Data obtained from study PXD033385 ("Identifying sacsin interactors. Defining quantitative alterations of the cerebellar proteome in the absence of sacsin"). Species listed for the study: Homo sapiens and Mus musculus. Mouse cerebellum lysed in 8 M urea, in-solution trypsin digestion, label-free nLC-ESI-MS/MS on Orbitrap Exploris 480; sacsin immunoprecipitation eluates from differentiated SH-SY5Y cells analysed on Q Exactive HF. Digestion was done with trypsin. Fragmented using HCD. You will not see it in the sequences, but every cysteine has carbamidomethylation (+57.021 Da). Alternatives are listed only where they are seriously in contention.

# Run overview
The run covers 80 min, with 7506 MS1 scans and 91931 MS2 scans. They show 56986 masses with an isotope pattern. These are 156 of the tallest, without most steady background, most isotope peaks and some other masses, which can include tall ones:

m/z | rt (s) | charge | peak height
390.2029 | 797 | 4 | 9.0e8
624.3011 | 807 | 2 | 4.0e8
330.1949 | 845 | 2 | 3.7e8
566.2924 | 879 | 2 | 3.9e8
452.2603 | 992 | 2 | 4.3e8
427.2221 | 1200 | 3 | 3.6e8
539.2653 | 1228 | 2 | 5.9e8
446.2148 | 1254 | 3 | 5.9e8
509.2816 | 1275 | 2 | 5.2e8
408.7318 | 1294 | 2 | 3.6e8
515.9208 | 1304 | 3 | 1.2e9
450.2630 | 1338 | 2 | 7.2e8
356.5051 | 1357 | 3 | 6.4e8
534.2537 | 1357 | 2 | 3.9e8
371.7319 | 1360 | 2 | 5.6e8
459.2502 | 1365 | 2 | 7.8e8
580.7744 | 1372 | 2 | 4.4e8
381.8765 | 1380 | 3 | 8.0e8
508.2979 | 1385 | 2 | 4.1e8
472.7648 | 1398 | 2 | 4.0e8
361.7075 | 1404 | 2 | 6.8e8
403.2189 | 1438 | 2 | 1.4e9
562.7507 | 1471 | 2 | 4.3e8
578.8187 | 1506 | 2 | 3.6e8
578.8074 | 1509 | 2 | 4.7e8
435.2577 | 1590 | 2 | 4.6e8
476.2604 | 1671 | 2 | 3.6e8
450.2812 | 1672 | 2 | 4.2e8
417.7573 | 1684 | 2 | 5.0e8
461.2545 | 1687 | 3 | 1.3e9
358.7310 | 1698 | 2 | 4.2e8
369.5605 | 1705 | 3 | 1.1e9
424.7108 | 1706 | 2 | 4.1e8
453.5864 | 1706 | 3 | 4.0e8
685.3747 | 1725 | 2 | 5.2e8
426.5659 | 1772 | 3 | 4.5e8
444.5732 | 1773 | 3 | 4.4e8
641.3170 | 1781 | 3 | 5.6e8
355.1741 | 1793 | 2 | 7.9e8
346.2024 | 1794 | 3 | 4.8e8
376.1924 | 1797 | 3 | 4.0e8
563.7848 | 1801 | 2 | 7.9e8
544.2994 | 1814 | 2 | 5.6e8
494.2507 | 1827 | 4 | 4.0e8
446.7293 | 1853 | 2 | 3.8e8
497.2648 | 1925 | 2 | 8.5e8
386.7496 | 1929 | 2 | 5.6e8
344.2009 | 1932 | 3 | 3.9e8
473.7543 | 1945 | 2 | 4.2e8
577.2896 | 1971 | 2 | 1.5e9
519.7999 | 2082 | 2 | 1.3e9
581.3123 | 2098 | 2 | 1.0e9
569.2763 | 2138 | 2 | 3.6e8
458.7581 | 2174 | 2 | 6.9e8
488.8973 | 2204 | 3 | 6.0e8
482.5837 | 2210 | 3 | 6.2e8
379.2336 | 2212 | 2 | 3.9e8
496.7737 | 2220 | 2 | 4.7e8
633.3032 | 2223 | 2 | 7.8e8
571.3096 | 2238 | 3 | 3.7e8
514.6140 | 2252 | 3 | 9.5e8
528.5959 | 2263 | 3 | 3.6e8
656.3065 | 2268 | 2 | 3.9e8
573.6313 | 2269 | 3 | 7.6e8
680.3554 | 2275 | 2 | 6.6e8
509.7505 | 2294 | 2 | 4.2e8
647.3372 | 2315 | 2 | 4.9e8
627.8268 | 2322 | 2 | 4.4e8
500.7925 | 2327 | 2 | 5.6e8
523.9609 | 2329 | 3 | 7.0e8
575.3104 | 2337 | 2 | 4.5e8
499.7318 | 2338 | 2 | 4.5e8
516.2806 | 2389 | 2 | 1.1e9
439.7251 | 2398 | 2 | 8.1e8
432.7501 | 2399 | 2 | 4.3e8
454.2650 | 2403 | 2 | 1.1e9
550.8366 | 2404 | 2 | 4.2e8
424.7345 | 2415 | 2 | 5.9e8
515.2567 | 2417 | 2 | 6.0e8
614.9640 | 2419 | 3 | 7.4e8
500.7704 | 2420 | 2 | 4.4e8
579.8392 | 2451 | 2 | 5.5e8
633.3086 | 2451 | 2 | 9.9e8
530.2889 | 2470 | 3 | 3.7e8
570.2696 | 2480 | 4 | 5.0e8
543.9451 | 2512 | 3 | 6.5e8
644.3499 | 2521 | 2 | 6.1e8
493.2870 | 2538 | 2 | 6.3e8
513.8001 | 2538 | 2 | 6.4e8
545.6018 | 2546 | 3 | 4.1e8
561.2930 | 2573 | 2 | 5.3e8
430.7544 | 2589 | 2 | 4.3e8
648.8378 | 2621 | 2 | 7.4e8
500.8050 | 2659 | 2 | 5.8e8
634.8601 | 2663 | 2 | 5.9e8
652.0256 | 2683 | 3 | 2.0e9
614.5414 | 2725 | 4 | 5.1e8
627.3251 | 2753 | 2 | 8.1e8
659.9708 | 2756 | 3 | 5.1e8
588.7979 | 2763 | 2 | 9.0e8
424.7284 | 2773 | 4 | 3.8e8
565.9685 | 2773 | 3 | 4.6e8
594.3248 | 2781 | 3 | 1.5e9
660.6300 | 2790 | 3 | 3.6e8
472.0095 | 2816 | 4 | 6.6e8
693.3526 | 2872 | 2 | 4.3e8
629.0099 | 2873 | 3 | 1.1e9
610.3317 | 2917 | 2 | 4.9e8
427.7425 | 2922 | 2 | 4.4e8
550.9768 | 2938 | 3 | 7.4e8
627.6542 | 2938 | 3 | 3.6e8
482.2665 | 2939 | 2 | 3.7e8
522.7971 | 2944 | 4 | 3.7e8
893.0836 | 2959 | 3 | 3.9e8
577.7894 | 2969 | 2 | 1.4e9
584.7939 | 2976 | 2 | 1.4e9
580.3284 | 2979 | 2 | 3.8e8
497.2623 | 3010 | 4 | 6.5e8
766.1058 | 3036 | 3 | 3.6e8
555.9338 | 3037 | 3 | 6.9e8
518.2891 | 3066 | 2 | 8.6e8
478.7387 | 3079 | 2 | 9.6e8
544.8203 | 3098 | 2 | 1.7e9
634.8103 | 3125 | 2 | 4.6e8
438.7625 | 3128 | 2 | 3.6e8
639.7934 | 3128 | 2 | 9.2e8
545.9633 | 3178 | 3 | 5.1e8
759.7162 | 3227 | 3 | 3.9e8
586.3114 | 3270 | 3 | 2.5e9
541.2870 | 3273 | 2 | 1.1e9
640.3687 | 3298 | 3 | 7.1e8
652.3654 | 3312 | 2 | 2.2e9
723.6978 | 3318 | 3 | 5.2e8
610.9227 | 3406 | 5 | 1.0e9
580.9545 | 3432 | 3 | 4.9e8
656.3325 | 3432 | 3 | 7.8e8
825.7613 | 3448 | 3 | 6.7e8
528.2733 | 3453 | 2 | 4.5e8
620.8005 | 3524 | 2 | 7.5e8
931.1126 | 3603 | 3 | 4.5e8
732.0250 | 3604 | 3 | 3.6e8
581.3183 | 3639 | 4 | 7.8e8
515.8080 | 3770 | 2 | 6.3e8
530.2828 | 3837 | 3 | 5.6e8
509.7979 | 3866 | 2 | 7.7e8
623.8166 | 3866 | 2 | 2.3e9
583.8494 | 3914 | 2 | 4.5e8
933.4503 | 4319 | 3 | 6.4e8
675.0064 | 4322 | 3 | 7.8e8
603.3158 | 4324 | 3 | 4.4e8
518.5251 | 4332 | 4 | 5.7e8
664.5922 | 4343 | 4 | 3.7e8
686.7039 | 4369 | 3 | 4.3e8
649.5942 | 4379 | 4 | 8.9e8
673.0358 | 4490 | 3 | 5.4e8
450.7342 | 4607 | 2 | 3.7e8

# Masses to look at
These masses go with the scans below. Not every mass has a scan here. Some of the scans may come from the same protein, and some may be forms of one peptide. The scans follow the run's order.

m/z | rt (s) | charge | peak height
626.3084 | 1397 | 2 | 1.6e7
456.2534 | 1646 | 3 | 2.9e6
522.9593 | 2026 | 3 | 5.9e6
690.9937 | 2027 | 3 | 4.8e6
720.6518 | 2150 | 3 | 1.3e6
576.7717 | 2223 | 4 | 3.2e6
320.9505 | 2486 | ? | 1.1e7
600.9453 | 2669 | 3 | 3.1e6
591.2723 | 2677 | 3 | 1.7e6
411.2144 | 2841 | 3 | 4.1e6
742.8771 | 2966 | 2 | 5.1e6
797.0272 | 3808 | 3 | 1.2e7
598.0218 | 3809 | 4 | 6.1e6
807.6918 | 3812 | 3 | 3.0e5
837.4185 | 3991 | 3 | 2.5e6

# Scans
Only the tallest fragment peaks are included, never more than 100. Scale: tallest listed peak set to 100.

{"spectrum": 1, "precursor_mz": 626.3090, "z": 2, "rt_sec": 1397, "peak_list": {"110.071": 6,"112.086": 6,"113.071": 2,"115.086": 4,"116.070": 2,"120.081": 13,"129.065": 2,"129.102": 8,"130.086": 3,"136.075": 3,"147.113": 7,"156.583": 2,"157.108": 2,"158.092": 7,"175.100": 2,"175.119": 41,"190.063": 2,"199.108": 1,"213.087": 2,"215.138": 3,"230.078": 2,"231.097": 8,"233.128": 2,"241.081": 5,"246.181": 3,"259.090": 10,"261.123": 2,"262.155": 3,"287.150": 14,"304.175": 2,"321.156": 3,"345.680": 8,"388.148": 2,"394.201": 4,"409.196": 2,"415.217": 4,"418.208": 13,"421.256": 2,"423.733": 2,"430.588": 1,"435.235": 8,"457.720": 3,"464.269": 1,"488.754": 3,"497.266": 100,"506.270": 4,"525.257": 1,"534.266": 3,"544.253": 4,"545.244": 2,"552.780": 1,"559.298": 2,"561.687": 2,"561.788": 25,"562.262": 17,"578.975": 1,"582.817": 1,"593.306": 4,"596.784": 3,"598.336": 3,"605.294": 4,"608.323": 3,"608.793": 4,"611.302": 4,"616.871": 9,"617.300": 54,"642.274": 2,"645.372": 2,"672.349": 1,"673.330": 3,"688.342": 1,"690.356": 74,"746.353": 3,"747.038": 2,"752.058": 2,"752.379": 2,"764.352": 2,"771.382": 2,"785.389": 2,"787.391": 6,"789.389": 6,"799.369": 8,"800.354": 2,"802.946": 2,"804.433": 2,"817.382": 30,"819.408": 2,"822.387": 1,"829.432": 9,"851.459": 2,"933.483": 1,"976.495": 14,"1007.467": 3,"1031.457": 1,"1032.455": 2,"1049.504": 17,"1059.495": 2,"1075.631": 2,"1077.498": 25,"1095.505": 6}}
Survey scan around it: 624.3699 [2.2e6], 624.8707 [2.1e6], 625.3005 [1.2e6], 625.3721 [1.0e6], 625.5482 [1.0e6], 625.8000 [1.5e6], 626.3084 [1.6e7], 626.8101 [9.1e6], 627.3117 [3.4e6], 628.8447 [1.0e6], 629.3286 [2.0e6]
Identified fragments: y1 175.119, y3 435.235, y4 506.270, y5 593.306, y6 690.356, y6 2+ 345.680, y7 2+ 423.733, y8 2+ 497.266, y9 2+ 561.788, b2 259.090, b4 562.262, b6 746.353, b7 817.382, b7 2+ 409.196, b8 2+ 457.720, b9 1077.498, y1-H2O 157.108, y1-NH3 158.092, y2-NH3 321.156, y3-NH3 418.208, y6-H2O 672.349, y6-NH3 673.330, y7-NH3 829.432, y7-NH3 2+ 415.217, y8-NH3 976.495, y8-NH3 2+ 488.754, y9-H2O 2+ 552.780, b2-H2O 241.081, b3-H2O 388.148, b4-H2O 544.253, b7-H2O 799.369, b7-NH3 800.354, b9-H2O 1059.495, a2 231.097, a4 534.266, a7 789.389, a9 1049.504, parent-H2O 2+ 617.300, int(PY-CO) 233.128, int(PY) 261.123, int(FR) 304.175, immonium R-NH3 112.086, immonium F 120.081, immonium Y 136.075
Top hit: EEFRPSAPYR
P(correct): 99%
Competing matches: none in contention
Source protein: 4-aminobutyrate aminotransferase, mitochondrial (Abat, P61922)

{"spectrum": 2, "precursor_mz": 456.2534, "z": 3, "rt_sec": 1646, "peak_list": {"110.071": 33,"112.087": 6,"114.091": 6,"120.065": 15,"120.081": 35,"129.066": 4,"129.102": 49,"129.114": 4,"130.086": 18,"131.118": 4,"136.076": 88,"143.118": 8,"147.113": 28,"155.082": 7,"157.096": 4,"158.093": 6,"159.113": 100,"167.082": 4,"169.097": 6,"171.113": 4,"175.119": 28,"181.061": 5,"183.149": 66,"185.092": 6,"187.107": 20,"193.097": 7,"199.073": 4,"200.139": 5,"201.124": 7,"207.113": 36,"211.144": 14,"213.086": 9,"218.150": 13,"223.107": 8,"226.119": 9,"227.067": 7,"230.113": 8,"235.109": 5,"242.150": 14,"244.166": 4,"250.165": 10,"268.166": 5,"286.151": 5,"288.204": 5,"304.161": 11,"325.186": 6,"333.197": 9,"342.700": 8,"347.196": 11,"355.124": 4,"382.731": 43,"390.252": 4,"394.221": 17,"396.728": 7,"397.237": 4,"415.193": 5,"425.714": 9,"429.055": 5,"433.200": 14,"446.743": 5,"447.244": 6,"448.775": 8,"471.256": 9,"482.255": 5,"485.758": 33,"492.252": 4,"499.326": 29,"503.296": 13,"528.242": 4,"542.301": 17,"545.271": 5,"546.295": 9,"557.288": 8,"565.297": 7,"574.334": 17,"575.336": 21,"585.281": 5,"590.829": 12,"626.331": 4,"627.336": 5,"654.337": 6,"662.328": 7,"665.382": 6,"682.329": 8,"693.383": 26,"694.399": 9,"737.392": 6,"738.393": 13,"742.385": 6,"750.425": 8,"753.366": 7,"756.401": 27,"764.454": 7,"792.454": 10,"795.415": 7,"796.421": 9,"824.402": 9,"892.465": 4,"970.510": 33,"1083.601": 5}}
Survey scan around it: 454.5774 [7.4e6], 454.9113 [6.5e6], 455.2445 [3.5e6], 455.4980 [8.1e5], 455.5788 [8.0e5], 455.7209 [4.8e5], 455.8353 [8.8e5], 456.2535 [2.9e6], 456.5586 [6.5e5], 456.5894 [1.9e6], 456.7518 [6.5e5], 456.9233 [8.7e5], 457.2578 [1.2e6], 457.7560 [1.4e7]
Identified fragments: y1 147.113, y2 218.150, y5 499.326, y5 2+ 250.165, y7 750.425, y9 970.510, y9 2+ 485.758, y10 1083.601, y10 2+ 542.301, y11 2+ 590.829, y11 3+ 394.221, b2 187.107, y1-H2O 129.102, y1-NH3 130.086, y2-H2O 200.139, y2-NH3 201.124, b2-H2O 169.097, b8-H2O 2+ 425.714, a2 159.113, int(PIG) 268.166, int(PIGYN) 545.271, int(PIGYNH) 682.329, immonium H 110.071, immonium Y 136.076
Top hit: SVPIGYNHPALAK
P(correct): 99%
Competing matches: none in contention
Source protein: 4-aminobutyrate aminotransferase, mitochondrial (Abat, P61922)

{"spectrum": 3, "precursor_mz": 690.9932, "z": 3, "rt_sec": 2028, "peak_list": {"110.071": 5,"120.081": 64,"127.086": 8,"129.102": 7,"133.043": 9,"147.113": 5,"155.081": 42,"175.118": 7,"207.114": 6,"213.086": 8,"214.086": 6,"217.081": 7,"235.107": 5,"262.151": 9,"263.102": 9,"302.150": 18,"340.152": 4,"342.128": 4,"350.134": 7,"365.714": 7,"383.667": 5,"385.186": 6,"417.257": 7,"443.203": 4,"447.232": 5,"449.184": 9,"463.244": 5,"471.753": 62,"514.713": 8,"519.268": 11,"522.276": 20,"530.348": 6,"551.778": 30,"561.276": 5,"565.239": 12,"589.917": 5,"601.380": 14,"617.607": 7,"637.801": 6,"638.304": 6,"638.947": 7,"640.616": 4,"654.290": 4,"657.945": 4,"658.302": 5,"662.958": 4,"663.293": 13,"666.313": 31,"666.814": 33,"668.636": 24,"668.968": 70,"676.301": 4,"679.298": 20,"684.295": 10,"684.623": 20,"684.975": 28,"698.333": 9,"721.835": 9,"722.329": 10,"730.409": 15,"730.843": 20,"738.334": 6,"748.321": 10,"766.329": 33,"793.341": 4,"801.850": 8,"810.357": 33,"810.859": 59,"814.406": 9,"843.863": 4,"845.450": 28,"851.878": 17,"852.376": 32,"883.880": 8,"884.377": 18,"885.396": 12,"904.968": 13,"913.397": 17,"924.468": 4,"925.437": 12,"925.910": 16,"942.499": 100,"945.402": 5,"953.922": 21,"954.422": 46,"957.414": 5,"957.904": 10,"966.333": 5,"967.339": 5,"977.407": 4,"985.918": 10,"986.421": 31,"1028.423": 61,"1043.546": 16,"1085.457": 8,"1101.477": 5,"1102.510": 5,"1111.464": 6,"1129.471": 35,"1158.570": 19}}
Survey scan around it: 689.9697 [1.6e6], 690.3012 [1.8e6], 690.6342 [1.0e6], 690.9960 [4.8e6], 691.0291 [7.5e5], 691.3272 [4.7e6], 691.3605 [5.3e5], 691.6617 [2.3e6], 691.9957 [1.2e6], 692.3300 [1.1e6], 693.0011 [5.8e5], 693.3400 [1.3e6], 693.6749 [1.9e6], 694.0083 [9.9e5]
Identified fragments: y1 147.113, y3 417.257, y5 601.380, y6 2+ 365.714, y7 845.450, y8 942.499, y8 2+ 471.753, y9 1043.546, y9 2+ 522.276, y10 1158.570, b5 519.268, b6 679.298, b6 2+ 340.152, b7 766.329, b7 2+ 383.667, b8 913.397, b9 1028.423, b9 2+ 514.713, b10 1129.471, b10 2+ 565.239, y1-H2O 129.102, y8-NH3 2+ 463.244, b7-H2O 748.321, b10-H2O 1111.464, b17-H2O 2+ 953.922, b17-NH3 2+ 954.422, a7 738.334, a8 885.396, a10 1101.477, int(SF-CO) 207.114, int(PD) 213.086, int(DT) 217.081, int(SF) 235.107, int(FD) 263.102, int(PDE) 342.128, int(SFD) 350.134, immonium F 120.081, immonium C(cam) 133.043
Top hit: GRGTFCSFDTPDEAIRNK
P(correct): 99%
Competing matches: none in contention
Source protein: 4-aminobutyrate aminotransferase, mitochondrial (Abat, P61922)

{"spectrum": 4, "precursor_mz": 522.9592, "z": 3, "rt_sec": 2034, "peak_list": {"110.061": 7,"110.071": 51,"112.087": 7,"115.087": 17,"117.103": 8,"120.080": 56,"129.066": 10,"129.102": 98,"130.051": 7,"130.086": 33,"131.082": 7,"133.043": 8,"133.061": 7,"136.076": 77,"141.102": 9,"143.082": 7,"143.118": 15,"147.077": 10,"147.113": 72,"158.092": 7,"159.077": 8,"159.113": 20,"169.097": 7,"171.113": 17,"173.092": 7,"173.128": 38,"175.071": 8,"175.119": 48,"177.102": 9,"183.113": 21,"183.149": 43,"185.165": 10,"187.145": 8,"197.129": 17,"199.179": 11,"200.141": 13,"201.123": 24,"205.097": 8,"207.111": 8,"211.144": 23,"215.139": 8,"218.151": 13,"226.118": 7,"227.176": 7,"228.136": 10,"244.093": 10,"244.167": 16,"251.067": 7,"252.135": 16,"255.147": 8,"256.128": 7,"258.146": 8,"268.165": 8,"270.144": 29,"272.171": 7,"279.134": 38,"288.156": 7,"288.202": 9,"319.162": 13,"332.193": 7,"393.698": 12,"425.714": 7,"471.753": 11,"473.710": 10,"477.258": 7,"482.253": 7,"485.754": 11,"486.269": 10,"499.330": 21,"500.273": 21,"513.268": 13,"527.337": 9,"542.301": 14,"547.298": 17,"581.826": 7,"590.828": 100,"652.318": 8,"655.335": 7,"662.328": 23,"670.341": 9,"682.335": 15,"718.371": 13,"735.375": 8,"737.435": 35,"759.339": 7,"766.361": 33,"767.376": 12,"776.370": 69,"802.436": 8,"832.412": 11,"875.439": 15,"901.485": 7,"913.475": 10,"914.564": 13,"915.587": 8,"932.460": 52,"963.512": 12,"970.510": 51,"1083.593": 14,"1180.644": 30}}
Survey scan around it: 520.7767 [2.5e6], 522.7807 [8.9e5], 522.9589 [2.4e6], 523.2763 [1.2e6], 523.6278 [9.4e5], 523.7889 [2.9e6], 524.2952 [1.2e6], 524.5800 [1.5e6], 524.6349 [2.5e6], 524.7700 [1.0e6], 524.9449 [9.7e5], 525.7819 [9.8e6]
Relative to scan 2, the neutral mass is about 200.12 Da heavier. Recurring here: scan 2's y1, y2, y5, y9, y9 2+, y10, y10 2+ and y11 2+.
Identified fragments: y1 147.113, y2 218.151, y5 499.330, y9 970.510, y9 2+ 485.754, y10 1083.593, y10 2+ 542.301, y11 1180.644, y11 2+ 590.828, b2 201.123, b3 288.156, y1-H2O 129.102, y1-NH3 130.086, y2-H2O 200.141, b2-H2O 183.113, b3-H2O 270.144, a2 173.128, int(PIG) 268.165, int(PIGYNH) 682.335, immonium H 110.071, immonium Y 136.076
Top hit: ISSVPIGYNHPALAK
P(correct): 99%
Competing matches: none in contention
Source protein: 4-aminobutyrate aminotransferase, mitochondrial (Abat, P61922)

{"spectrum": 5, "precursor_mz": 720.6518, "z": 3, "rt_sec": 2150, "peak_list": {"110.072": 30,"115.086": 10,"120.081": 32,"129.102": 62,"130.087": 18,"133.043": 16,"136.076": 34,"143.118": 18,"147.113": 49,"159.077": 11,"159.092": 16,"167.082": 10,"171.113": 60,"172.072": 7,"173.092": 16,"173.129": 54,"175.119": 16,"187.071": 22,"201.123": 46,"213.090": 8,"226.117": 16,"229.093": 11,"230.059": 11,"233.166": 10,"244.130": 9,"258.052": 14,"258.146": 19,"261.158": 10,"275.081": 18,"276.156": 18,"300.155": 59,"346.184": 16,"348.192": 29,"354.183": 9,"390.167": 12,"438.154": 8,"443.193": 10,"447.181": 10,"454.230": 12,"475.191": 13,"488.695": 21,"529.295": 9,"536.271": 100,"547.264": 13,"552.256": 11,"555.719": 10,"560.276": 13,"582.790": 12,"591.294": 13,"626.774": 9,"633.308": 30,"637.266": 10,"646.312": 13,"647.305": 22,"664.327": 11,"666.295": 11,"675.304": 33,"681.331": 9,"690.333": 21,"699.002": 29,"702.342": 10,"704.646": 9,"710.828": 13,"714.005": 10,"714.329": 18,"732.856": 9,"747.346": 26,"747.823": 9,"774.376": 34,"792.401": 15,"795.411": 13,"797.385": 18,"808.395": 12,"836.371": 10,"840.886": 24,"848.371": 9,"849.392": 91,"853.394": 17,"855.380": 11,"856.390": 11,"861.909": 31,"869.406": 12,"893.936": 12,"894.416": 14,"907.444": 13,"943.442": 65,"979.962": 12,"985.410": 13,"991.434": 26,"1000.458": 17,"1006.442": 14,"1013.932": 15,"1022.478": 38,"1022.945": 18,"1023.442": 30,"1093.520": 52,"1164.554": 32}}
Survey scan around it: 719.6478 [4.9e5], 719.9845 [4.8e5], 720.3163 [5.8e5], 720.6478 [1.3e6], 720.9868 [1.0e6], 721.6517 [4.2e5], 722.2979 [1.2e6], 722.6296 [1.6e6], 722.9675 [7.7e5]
Identified fragments: y1 175.119, y3 346.184, y5 560.276, y6 675.304, y7 774.376, y10 1164.554, y10 2+ 582.790, y13 2+ 732.856, y14 2+ 797.385, y15 2+ 861.909, y16 2+ 943.442, y17 2+ 1000.458, b2 275.081, b9 2+ 555.719, y4-H2O 443.193, y15-NH3 2+ 853.394, y17-H2O 2+ 991.434, b2-NH3 258.052, a1 133.043, immonium Y 136.076
Top hit: CNYEESRGNYLVDVDGNR
P(correct): 99%
Competing matches: none in contention
Source protein: 4-aminobutyrate aminotransferase, mitochondrial (Abat, P61922)

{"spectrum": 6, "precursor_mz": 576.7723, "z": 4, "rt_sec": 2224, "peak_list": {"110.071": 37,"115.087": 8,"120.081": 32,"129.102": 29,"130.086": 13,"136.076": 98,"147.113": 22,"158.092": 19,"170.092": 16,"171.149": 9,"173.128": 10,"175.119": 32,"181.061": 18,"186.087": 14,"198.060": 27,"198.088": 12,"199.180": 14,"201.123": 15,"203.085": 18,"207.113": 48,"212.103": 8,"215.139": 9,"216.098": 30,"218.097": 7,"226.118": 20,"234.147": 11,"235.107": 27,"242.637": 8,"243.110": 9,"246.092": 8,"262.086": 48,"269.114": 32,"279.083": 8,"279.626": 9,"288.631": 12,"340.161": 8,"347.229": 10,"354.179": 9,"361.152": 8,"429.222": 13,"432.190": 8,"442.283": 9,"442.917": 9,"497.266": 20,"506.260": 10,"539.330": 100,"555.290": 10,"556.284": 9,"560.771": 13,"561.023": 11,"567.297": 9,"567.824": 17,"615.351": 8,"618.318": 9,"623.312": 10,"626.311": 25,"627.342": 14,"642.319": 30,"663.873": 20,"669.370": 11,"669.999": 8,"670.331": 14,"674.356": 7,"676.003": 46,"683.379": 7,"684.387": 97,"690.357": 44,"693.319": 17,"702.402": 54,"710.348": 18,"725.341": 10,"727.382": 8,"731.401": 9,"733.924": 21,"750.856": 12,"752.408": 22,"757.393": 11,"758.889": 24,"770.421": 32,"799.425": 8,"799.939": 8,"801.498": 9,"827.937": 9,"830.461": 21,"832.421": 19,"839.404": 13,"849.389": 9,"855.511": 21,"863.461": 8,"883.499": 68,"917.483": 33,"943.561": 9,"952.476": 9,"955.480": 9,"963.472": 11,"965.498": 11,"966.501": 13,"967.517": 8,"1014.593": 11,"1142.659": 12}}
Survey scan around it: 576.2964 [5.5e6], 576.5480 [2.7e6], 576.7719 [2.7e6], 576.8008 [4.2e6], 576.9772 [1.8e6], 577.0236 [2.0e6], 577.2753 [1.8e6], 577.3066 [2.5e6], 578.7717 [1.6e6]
Compared with scan 1, the neutral mass is about 1052.46 Da heavier. The peaks in common include that scan's y1, y6 and y8 2+.
Identified fragments: y1 175.119, y6 690.357, y8 2+ 497.266, y10 2+ 626.311, y12 2+ 758.889, y12 3+ 506.260, y13 2+ 832.421, y15 3+ 623.312, y16 3+ 642.319, y17 3+ 676.003, b2 279.083, y1-NH3 158.092, parent-CH4SO 4+ 560.771, int(TGG-H2O) 198.088, int(TGG) 216.098, immonium H 110.071, immonium F 120.081, immonium Y 136.076, parent-CH4SO 4+ iso1 561.023
Top hit: MM[Oxidation]TGGFFHKEEFRPSAPYR
P(correct): 50%
Competing matches: M[Oxidation]MTGGFFHKEEFRPSAPYR, 45%
Source protein: 4-aminobutyrate aminotransferase, mitochondrial (Abat, P61922)

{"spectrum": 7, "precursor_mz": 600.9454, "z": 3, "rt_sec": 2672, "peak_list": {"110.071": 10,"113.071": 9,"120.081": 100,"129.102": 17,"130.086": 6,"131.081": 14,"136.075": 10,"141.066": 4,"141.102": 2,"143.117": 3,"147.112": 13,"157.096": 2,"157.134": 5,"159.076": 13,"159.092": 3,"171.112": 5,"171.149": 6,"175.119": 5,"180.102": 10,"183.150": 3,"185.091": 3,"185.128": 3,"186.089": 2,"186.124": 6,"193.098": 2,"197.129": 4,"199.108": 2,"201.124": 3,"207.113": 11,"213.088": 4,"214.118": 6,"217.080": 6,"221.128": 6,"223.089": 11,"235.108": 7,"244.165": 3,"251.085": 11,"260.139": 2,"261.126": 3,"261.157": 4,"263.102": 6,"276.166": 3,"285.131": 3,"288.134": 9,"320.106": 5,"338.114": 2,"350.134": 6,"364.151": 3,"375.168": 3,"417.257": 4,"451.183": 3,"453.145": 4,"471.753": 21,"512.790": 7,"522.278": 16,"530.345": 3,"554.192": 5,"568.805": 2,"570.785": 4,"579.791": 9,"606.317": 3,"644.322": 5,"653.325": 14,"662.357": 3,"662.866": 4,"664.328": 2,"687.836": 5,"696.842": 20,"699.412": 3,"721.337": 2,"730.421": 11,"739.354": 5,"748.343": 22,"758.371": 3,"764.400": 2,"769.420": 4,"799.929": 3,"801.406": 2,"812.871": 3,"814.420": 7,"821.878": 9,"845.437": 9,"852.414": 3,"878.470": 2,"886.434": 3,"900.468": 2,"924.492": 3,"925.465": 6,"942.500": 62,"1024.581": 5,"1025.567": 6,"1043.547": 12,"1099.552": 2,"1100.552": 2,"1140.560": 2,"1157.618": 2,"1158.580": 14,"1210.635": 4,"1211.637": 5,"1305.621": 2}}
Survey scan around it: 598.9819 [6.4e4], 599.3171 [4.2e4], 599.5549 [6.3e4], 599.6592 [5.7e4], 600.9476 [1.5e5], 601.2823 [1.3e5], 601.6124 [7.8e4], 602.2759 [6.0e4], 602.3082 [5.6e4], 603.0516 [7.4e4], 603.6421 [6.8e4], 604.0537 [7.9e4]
Compared with scan 3, this peptide measures about 270.14 Da lighter. The peaks in common include scan 3's y1, y3, y8, y8 2+, y9, y9 2+ and y10.
Identified fragments: y1 147.112, y2 261.157, y2 2+ 131.081, y3 417.257, y4 530.345, y6 730.421, y8 942.500, y8 2+ 471.753, y9 1043.547, y9 2+ 522.278, y10 1158.580, y10 2+ 579.791, y11 2+ 653.325, y12 2+ 696.842, y1-H2O 129.102, y1-NH3 130.086, y8-H2O 924.492, y8-NH3 925.465, y10-H2O 1140.560, y10-H2O 2+ 570.785, y11-H2O 2+ 644.322, y12-H2O 2+ 687.836, a2 221.128, int(AI-CO) 157.134, int(TP-CO) 171.112, int(PD-CO) 185.091, int(AI) 185.128, int(TP) 199.108, int(SF-CO) 207.113, int(PD) 213.088, int(DT) 217.080, int(SF) 235.108, int(FD) 263.102, int(SFD) 350.134, int(FDT) 364.151, int(SFDT) 451.183, immonium F 120.081
Top hit: TFCSFDTPDEAIRNK
P(correct): 99%
Competing matches: none in contention
Source protein: 4-aminobutyrate aminotransferase, mitochondrial (Abat, P61922)

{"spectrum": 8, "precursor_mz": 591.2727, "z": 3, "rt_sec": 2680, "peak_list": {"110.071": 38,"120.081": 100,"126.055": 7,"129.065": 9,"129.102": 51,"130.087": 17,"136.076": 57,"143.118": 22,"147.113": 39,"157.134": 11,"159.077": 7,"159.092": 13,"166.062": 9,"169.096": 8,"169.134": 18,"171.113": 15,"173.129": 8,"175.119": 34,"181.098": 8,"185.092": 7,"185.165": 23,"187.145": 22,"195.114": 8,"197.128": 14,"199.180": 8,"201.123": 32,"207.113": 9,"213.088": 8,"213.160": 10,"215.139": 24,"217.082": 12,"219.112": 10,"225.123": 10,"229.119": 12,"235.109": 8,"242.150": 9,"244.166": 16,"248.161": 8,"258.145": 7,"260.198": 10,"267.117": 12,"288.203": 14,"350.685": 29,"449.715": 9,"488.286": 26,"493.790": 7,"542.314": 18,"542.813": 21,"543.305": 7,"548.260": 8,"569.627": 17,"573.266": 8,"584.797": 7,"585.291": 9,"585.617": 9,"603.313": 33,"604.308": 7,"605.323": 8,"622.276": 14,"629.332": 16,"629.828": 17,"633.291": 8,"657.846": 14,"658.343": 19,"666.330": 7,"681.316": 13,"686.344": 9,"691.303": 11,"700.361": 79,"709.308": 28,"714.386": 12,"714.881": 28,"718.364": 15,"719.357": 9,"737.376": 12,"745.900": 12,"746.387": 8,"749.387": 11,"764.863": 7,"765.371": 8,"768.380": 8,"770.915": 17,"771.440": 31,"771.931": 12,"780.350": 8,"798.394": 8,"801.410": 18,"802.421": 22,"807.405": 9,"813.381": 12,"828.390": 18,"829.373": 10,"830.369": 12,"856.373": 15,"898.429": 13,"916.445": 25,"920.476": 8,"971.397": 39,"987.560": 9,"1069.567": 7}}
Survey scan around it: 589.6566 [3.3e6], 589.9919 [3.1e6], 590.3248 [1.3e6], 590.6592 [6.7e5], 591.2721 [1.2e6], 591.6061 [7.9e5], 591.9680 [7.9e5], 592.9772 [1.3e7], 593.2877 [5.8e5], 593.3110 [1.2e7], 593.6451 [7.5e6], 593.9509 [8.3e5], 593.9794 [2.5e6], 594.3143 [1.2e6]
Identified fragments: y1 175.119, y2 288.203, y4 488.286, y5 603.313, y6 700.361, y6 2+ 350.685, y7 801.410, y8 916.445, b5 622.276, b6 709.308, b7 856.373, b8 971.397, y5-H2O 585.291, y8-H2O 898.429, y8-H2O 2+ 449.715, b6-H2O 691.303, a6 681.316, immonium F 120.081
Top hit: RGTFCSFDTPDEAIR
P(correct): 99%
Competing matches: none in contention
Source protein: 4-aminobutyrate aminotransferase, mitochondrial (Abat, P61922)

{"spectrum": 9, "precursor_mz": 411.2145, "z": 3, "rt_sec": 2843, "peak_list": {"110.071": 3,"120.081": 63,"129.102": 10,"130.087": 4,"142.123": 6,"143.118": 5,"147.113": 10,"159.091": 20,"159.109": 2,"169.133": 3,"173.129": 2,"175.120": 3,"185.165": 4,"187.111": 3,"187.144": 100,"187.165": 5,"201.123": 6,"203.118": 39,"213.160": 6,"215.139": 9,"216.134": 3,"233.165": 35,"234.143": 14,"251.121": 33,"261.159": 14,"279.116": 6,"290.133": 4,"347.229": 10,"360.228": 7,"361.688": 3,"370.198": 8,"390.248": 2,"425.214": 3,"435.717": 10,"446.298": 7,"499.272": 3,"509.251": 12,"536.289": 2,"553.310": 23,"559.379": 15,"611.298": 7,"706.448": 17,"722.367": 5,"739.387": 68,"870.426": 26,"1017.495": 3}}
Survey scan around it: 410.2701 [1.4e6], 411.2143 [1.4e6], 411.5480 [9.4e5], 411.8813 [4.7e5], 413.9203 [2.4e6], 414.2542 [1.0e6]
Identified fragments: y1 147.113, y2 234.143, y3 390.248, y4 553.310, y5 739.387, y5 2+ 370.198, y6 870.426, y6 2+ 435.717, y7 1017.495, y7 2+ 509.251, b2 215.139, y1-H2O 129.102, y1-NH3 130.087, y2-H2O 216.134, y3-NH3 2+ 187.111, y5-NH3 722.367, y5-NH3 2+ 361.688, a2 187.144, int(IF-CO) 233.165, int(FM-CO) 251.121, int(IF) 261.159, int(FM) 279.116, immonium F 120.081, immonium W 159.091
Top hit: TIFMWYRSK
P(correct): 99%
Competing matches: none in contention
Source protein: 4-aminobutyrate aminotransferase, mitochondrial (Abat, P61922)

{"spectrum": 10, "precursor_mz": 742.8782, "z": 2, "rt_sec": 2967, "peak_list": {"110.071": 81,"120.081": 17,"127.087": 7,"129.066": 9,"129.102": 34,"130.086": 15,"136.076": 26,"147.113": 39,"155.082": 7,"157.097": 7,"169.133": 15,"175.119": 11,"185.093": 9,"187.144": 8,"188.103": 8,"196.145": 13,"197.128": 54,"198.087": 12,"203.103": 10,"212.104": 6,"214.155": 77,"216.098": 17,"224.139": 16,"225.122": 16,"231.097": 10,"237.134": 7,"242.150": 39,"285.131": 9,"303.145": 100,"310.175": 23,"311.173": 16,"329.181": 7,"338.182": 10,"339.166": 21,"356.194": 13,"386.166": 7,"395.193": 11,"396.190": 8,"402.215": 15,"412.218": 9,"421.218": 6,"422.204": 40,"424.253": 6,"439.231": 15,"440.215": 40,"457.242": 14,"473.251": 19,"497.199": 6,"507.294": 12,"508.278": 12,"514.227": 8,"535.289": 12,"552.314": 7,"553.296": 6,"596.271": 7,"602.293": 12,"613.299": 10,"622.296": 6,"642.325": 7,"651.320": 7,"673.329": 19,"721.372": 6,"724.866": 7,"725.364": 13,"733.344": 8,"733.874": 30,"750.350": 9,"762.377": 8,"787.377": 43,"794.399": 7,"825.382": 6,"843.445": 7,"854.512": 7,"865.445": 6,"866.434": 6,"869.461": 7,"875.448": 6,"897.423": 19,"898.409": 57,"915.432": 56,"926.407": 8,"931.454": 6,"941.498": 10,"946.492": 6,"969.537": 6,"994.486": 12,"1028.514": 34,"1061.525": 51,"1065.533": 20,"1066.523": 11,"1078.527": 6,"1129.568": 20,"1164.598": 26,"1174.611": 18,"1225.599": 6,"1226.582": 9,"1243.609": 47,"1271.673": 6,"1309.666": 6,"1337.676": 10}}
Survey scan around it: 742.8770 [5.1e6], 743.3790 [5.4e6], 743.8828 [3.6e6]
Identified fragments: y2 303.145, y3 402.215, y4 473.251, y5 602.293, y6 673.329, y7 787.377, y8 915.432, y9 1028.514, y10 1129.568, y11 1243.609, b2 242.150, b3 356.194, b4 457.242, y8-H2O 897.423, y8-NH3 898.409, y11-H2O 1225.599, y11-NH3 1226.582, y11-H2O 2+ 613.299, b2-H2O 224.139, b2-NH3 225.122, b3-H2O 338.182, b3-NH3 339.166, b4-H2O 439.231, b4-NH3 440.215, b5-H2O 552.314, b5-NH3 553.296, b8-H2O 865.445, b8-NH3 866.434, b9-H2O 994.486, b10-H2O 1065.533, b10-NH3 1066.523, b11-H2O 1164.598, a2 214.155, parent-H2O 2+ 733.874, int(NT-CO) 188.103, int(NT-H2O) 198.087, int(NT) 216.098, int(VH) 237.134, int(LNT-H2O) 311.173, int(LNT) 329.181, int(NAEA) 386.166, immonium H 110.071, immonium F 120.081
Top hit: QLNTIQNAEAVHF
P(correct): 99%
Competing matches: none in contention
Source protein: 4-aminobutyrate aminotransferase, mitochondrial (Abat, P61922)

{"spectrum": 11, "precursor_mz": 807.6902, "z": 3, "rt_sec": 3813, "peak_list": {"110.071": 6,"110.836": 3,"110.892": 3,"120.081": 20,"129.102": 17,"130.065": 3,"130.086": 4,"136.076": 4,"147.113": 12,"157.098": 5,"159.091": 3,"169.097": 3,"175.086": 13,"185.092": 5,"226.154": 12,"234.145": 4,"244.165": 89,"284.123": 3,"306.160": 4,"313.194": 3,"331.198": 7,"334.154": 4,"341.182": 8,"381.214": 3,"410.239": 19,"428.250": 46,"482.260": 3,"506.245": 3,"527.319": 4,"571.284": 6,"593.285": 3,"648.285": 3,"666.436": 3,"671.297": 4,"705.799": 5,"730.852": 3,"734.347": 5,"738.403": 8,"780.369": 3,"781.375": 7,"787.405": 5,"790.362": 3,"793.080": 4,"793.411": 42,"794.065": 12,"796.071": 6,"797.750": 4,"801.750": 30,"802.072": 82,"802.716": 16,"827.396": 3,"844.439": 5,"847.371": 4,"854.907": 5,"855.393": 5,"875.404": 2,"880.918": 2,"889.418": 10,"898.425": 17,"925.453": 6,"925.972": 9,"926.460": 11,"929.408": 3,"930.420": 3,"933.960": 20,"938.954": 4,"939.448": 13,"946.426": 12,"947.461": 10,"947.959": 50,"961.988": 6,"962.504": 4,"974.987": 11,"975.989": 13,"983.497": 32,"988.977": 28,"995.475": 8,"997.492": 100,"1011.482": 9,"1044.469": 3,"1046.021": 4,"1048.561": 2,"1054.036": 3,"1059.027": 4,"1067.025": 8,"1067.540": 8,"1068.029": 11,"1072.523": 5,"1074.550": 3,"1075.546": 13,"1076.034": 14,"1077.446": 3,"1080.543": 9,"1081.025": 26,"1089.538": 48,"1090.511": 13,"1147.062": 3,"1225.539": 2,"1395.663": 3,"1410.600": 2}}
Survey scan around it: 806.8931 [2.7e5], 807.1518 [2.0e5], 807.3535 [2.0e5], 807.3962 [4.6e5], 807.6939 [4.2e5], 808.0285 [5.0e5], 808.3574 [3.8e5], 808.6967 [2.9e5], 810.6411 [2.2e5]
Identified fragments: y1 147.113, y2 234.145, y3 381.214, y4 482.260, y7 827.396, y8 898.425, y9 1011.482, y9 2+ 506.245, y18 2+ 1044.469, b2 334.154, b5 671.297, b10 2+ 648.285, b11 1410.600, b11 2+ 705.799, y1-H2O 129.102, y1-NH3 130.086, a2 306.160, immonium H 110.071, immonium F 120.081, immonium W 159.091
Top hit: FWAHEHW[Oxidation]GLDDP[Oxidation]ADVMTFSK
P(correct): 15%
Competing matches: FWAHEHW[Oxidation]GLDDPADVM[Oxidation]TFSK, 10%; FWAHEH[Oxidation]WGLDDP[Oxidation]ADVMTFSK, 5%
Source protein: 4-aminobutyrate aminotransferase, mitochondrial (Abat, P61922), if the peptide is right

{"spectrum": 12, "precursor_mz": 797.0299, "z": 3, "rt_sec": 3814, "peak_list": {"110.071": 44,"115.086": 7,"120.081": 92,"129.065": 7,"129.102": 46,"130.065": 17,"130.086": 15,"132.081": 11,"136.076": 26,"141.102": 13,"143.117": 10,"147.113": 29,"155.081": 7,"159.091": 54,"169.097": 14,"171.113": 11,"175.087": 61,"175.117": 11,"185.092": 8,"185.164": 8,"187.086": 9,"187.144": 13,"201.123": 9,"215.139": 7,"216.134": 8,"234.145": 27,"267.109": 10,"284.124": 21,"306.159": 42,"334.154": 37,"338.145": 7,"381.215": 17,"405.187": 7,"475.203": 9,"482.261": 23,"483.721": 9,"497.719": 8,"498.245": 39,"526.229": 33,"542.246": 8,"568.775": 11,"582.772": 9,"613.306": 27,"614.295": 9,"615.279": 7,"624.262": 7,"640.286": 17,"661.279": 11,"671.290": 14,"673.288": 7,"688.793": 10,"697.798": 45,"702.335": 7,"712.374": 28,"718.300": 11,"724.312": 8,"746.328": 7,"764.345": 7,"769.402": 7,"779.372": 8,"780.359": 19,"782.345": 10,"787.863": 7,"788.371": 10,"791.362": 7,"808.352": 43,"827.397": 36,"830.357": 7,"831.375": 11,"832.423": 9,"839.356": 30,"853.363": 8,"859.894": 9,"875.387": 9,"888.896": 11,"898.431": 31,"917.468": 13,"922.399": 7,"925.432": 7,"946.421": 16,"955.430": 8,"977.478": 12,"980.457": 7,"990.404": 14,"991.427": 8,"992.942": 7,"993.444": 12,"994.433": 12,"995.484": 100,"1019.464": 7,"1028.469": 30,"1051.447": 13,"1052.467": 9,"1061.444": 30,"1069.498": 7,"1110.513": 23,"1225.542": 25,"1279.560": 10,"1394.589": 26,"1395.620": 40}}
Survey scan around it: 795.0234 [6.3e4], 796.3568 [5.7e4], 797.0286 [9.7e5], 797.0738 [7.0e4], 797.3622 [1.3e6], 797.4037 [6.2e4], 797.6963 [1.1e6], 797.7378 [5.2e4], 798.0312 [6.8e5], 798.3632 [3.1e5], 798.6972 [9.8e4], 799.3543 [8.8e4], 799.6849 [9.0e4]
Identified fragments: y1 147.113, y2 234.145, y3 381.215, y4 482.261, y5 613.306, y6 712.374, y7 827.397, y8 898.431, y9 995.484, y9 2+ 498.245, y10 1110.513, y11 1225.542, y14 2+ 791.362, y15 2+ 859.894, y17 2+ 992.942, y18 2+ 1028.469, b2 334.154, b3 405.187, b4 542.246, b5 671.290, b6 808.352, b7 994.433, b7 2+ 497.719, b8 1051.447, b8 2+ 526.229, b9 2+ 582.772, b10 1279.560, b10 2+ 640.286, b11 1394.589, b11 2+ 697.798, b12 2+ 746.328, b14 2+ 839.356, b15 2+ 888.896, y1-H2O 129.102, y1-NH3 130.086, y2-H2O 216.134, y9-H2O 977.478, y18-H2O 2+ 1019.464, b11-H2O 2+ 688.793, b14-H2O 2+ 830.357, a2 306.159, a6 780.359, int(PA-CO) 141.102, int(GL-CO) 143.117, int(PA) 169.097, int(GL) 171.113, int(HE) 267.109, int(DPA) 284.124, int(AHE) 338.145, int(AHEH) 475.203, int(PADVMT) 615.279, immonium H 110.071, immonium F 120.081, immonium W 159.091, y17 2+ iso1 993.444
Top hit: FWAHEHWGLDDPADVMTFSK
P(correct): 99%
Competing matches: none in contention
Source protein: 4-aminobutyrate aminotransferase, mitochondrial (Abat, P61922)

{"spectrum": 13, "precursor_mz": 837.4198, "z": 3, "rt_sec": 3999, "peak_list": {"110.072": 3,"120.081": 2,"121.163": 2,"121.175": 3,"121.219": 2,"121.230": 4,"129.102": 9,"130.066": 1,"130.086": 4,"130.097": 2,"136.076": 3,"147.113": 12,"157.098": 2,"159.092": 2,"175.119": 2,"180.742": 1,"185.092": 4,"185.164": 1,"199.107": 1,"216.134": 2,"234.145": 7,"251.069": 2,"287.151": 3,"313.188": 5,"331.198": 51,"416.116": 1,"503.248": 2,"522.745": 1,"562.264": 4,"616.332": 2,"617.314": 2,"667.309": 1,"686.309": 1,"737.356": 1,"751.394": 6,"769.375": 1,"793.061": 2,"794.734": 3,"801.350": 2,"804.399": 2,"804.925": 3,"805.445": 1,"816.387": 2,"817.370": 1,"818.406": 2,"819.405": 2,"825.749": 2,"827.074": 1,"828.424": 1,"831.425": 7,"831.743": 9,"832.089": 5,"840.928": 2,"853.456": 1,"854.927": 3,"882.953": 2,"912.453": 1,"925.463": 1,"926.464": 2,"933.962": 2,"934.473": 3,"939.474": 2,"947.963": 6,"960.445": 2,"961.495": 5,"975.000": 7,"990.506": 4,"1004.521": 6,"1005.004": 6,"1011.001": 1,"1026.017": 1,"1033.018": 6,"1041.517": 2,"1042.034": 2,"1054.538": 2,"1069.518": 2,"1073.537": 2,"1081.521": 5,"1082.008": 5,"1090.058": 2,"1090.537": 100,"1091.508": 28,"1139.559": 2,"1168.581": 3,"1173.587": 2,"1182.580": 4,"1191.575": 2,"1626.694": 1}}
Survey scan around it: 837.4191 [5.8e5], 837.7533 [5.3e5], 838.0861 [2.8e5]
Relative to scan 1, this peptide measures about 1258.63 Da heavier. Recurring here: that scan's b4 and b7. Shifted by that mass, divided by the ion's charge: that scan's y6 2+ to 975.000 (y17 2+ here).
Identified fragments: y1 147.113, y2 234.145, y3 331.198, y5 503.248, y6 616.332, y15 2+ 882.953, y16 2+ 926.464, y17 2+ 975.000, y19 3+ 751.394, b4 562.264, b7 817.370, b10 2+ 617.314, b13 2+ 804.399, b14 2+ 854.927, b15 2+ 947.963, b16 2+ 1004.521, b17 2+ 1033.018, b18 2+ 1090.537, b20 2+ 1182.580, y1-H2O 129.102, y1-NH3 130.086, y2-H2O 216.134, y3-H2O 313.188, y3-H2O 2+ 157.098, b18-H2O 2+ 1081.521, b18-NH3 2+ 1082.008, b20-H2O 2+ 1173.587, parent-H2O 3+ 831.425, parent-NH3 3+ 831.743, int(PS) 185.092, immonium F 120.081, immonium Y 136.076, immonium W 159.092
Top hit: EEFRPSAPYRIFNTWLGDPSK
P(correct): 99%
Competing matches: none in contention
Source protein: 4-aminobutyrate aminotransferase, mitochondrial (Abat, P61922)

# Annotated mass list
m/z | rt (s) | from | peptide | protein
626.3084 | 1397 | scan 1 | EEFRPSAPYR | Abat
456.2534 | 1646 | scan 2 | SVPIGYNHPALAK | Abat
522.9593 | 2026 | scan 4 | ISSVPIGYNHPALAK | Abat
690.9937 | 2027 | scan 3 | GRGTFCSFDTPDEAIRNK | Abat
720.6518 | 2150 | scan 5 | CNYEESRGNYLVDVDGNR | Abat
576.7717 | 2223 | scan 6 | MM[Oxidation]TGGFFHKEEFRPSAPYR (site uncertain) | Abat
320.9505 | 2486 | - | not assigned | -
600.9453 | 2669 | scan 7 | TFCSFDTPDEAIRNK | Abat
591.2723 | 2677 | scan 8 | RGTFCSFDTPDEAIR | Abat
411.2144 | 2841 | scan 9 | TIFMWYRSK | Abat
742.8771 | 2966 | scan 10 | QLNTIQNAEAVHF | Abat
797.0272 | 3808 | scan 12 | FWAHEHWGLDDPADVMTFSK | Abat
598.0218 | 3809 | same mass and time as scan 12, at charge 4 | FWAHEHWGLDDPADVMTFSK | Abat
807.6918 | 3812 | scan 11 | FWAHEHW[Oxidation]GLDDP[Oxidation]ADVMTFSK (only a guess) | Abat, if the peptide is right
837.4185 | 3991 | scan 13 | EEFRPSAPYRIFNTWLGDPSK | Abat

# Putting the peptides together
- Scans 1, 2, 3, 4, 5, 6, 7, 8, 9, 10, 12 and 13: 12 peptides of 4-aminobutyrate aminotransferase, mitochondrial (Abat, P61922). These scans cover residues 61-73, 75-92, 100-114, 174-182, 338-357, 359-388 and 435-452 of its 500 residues. Scan 11 may belong here too.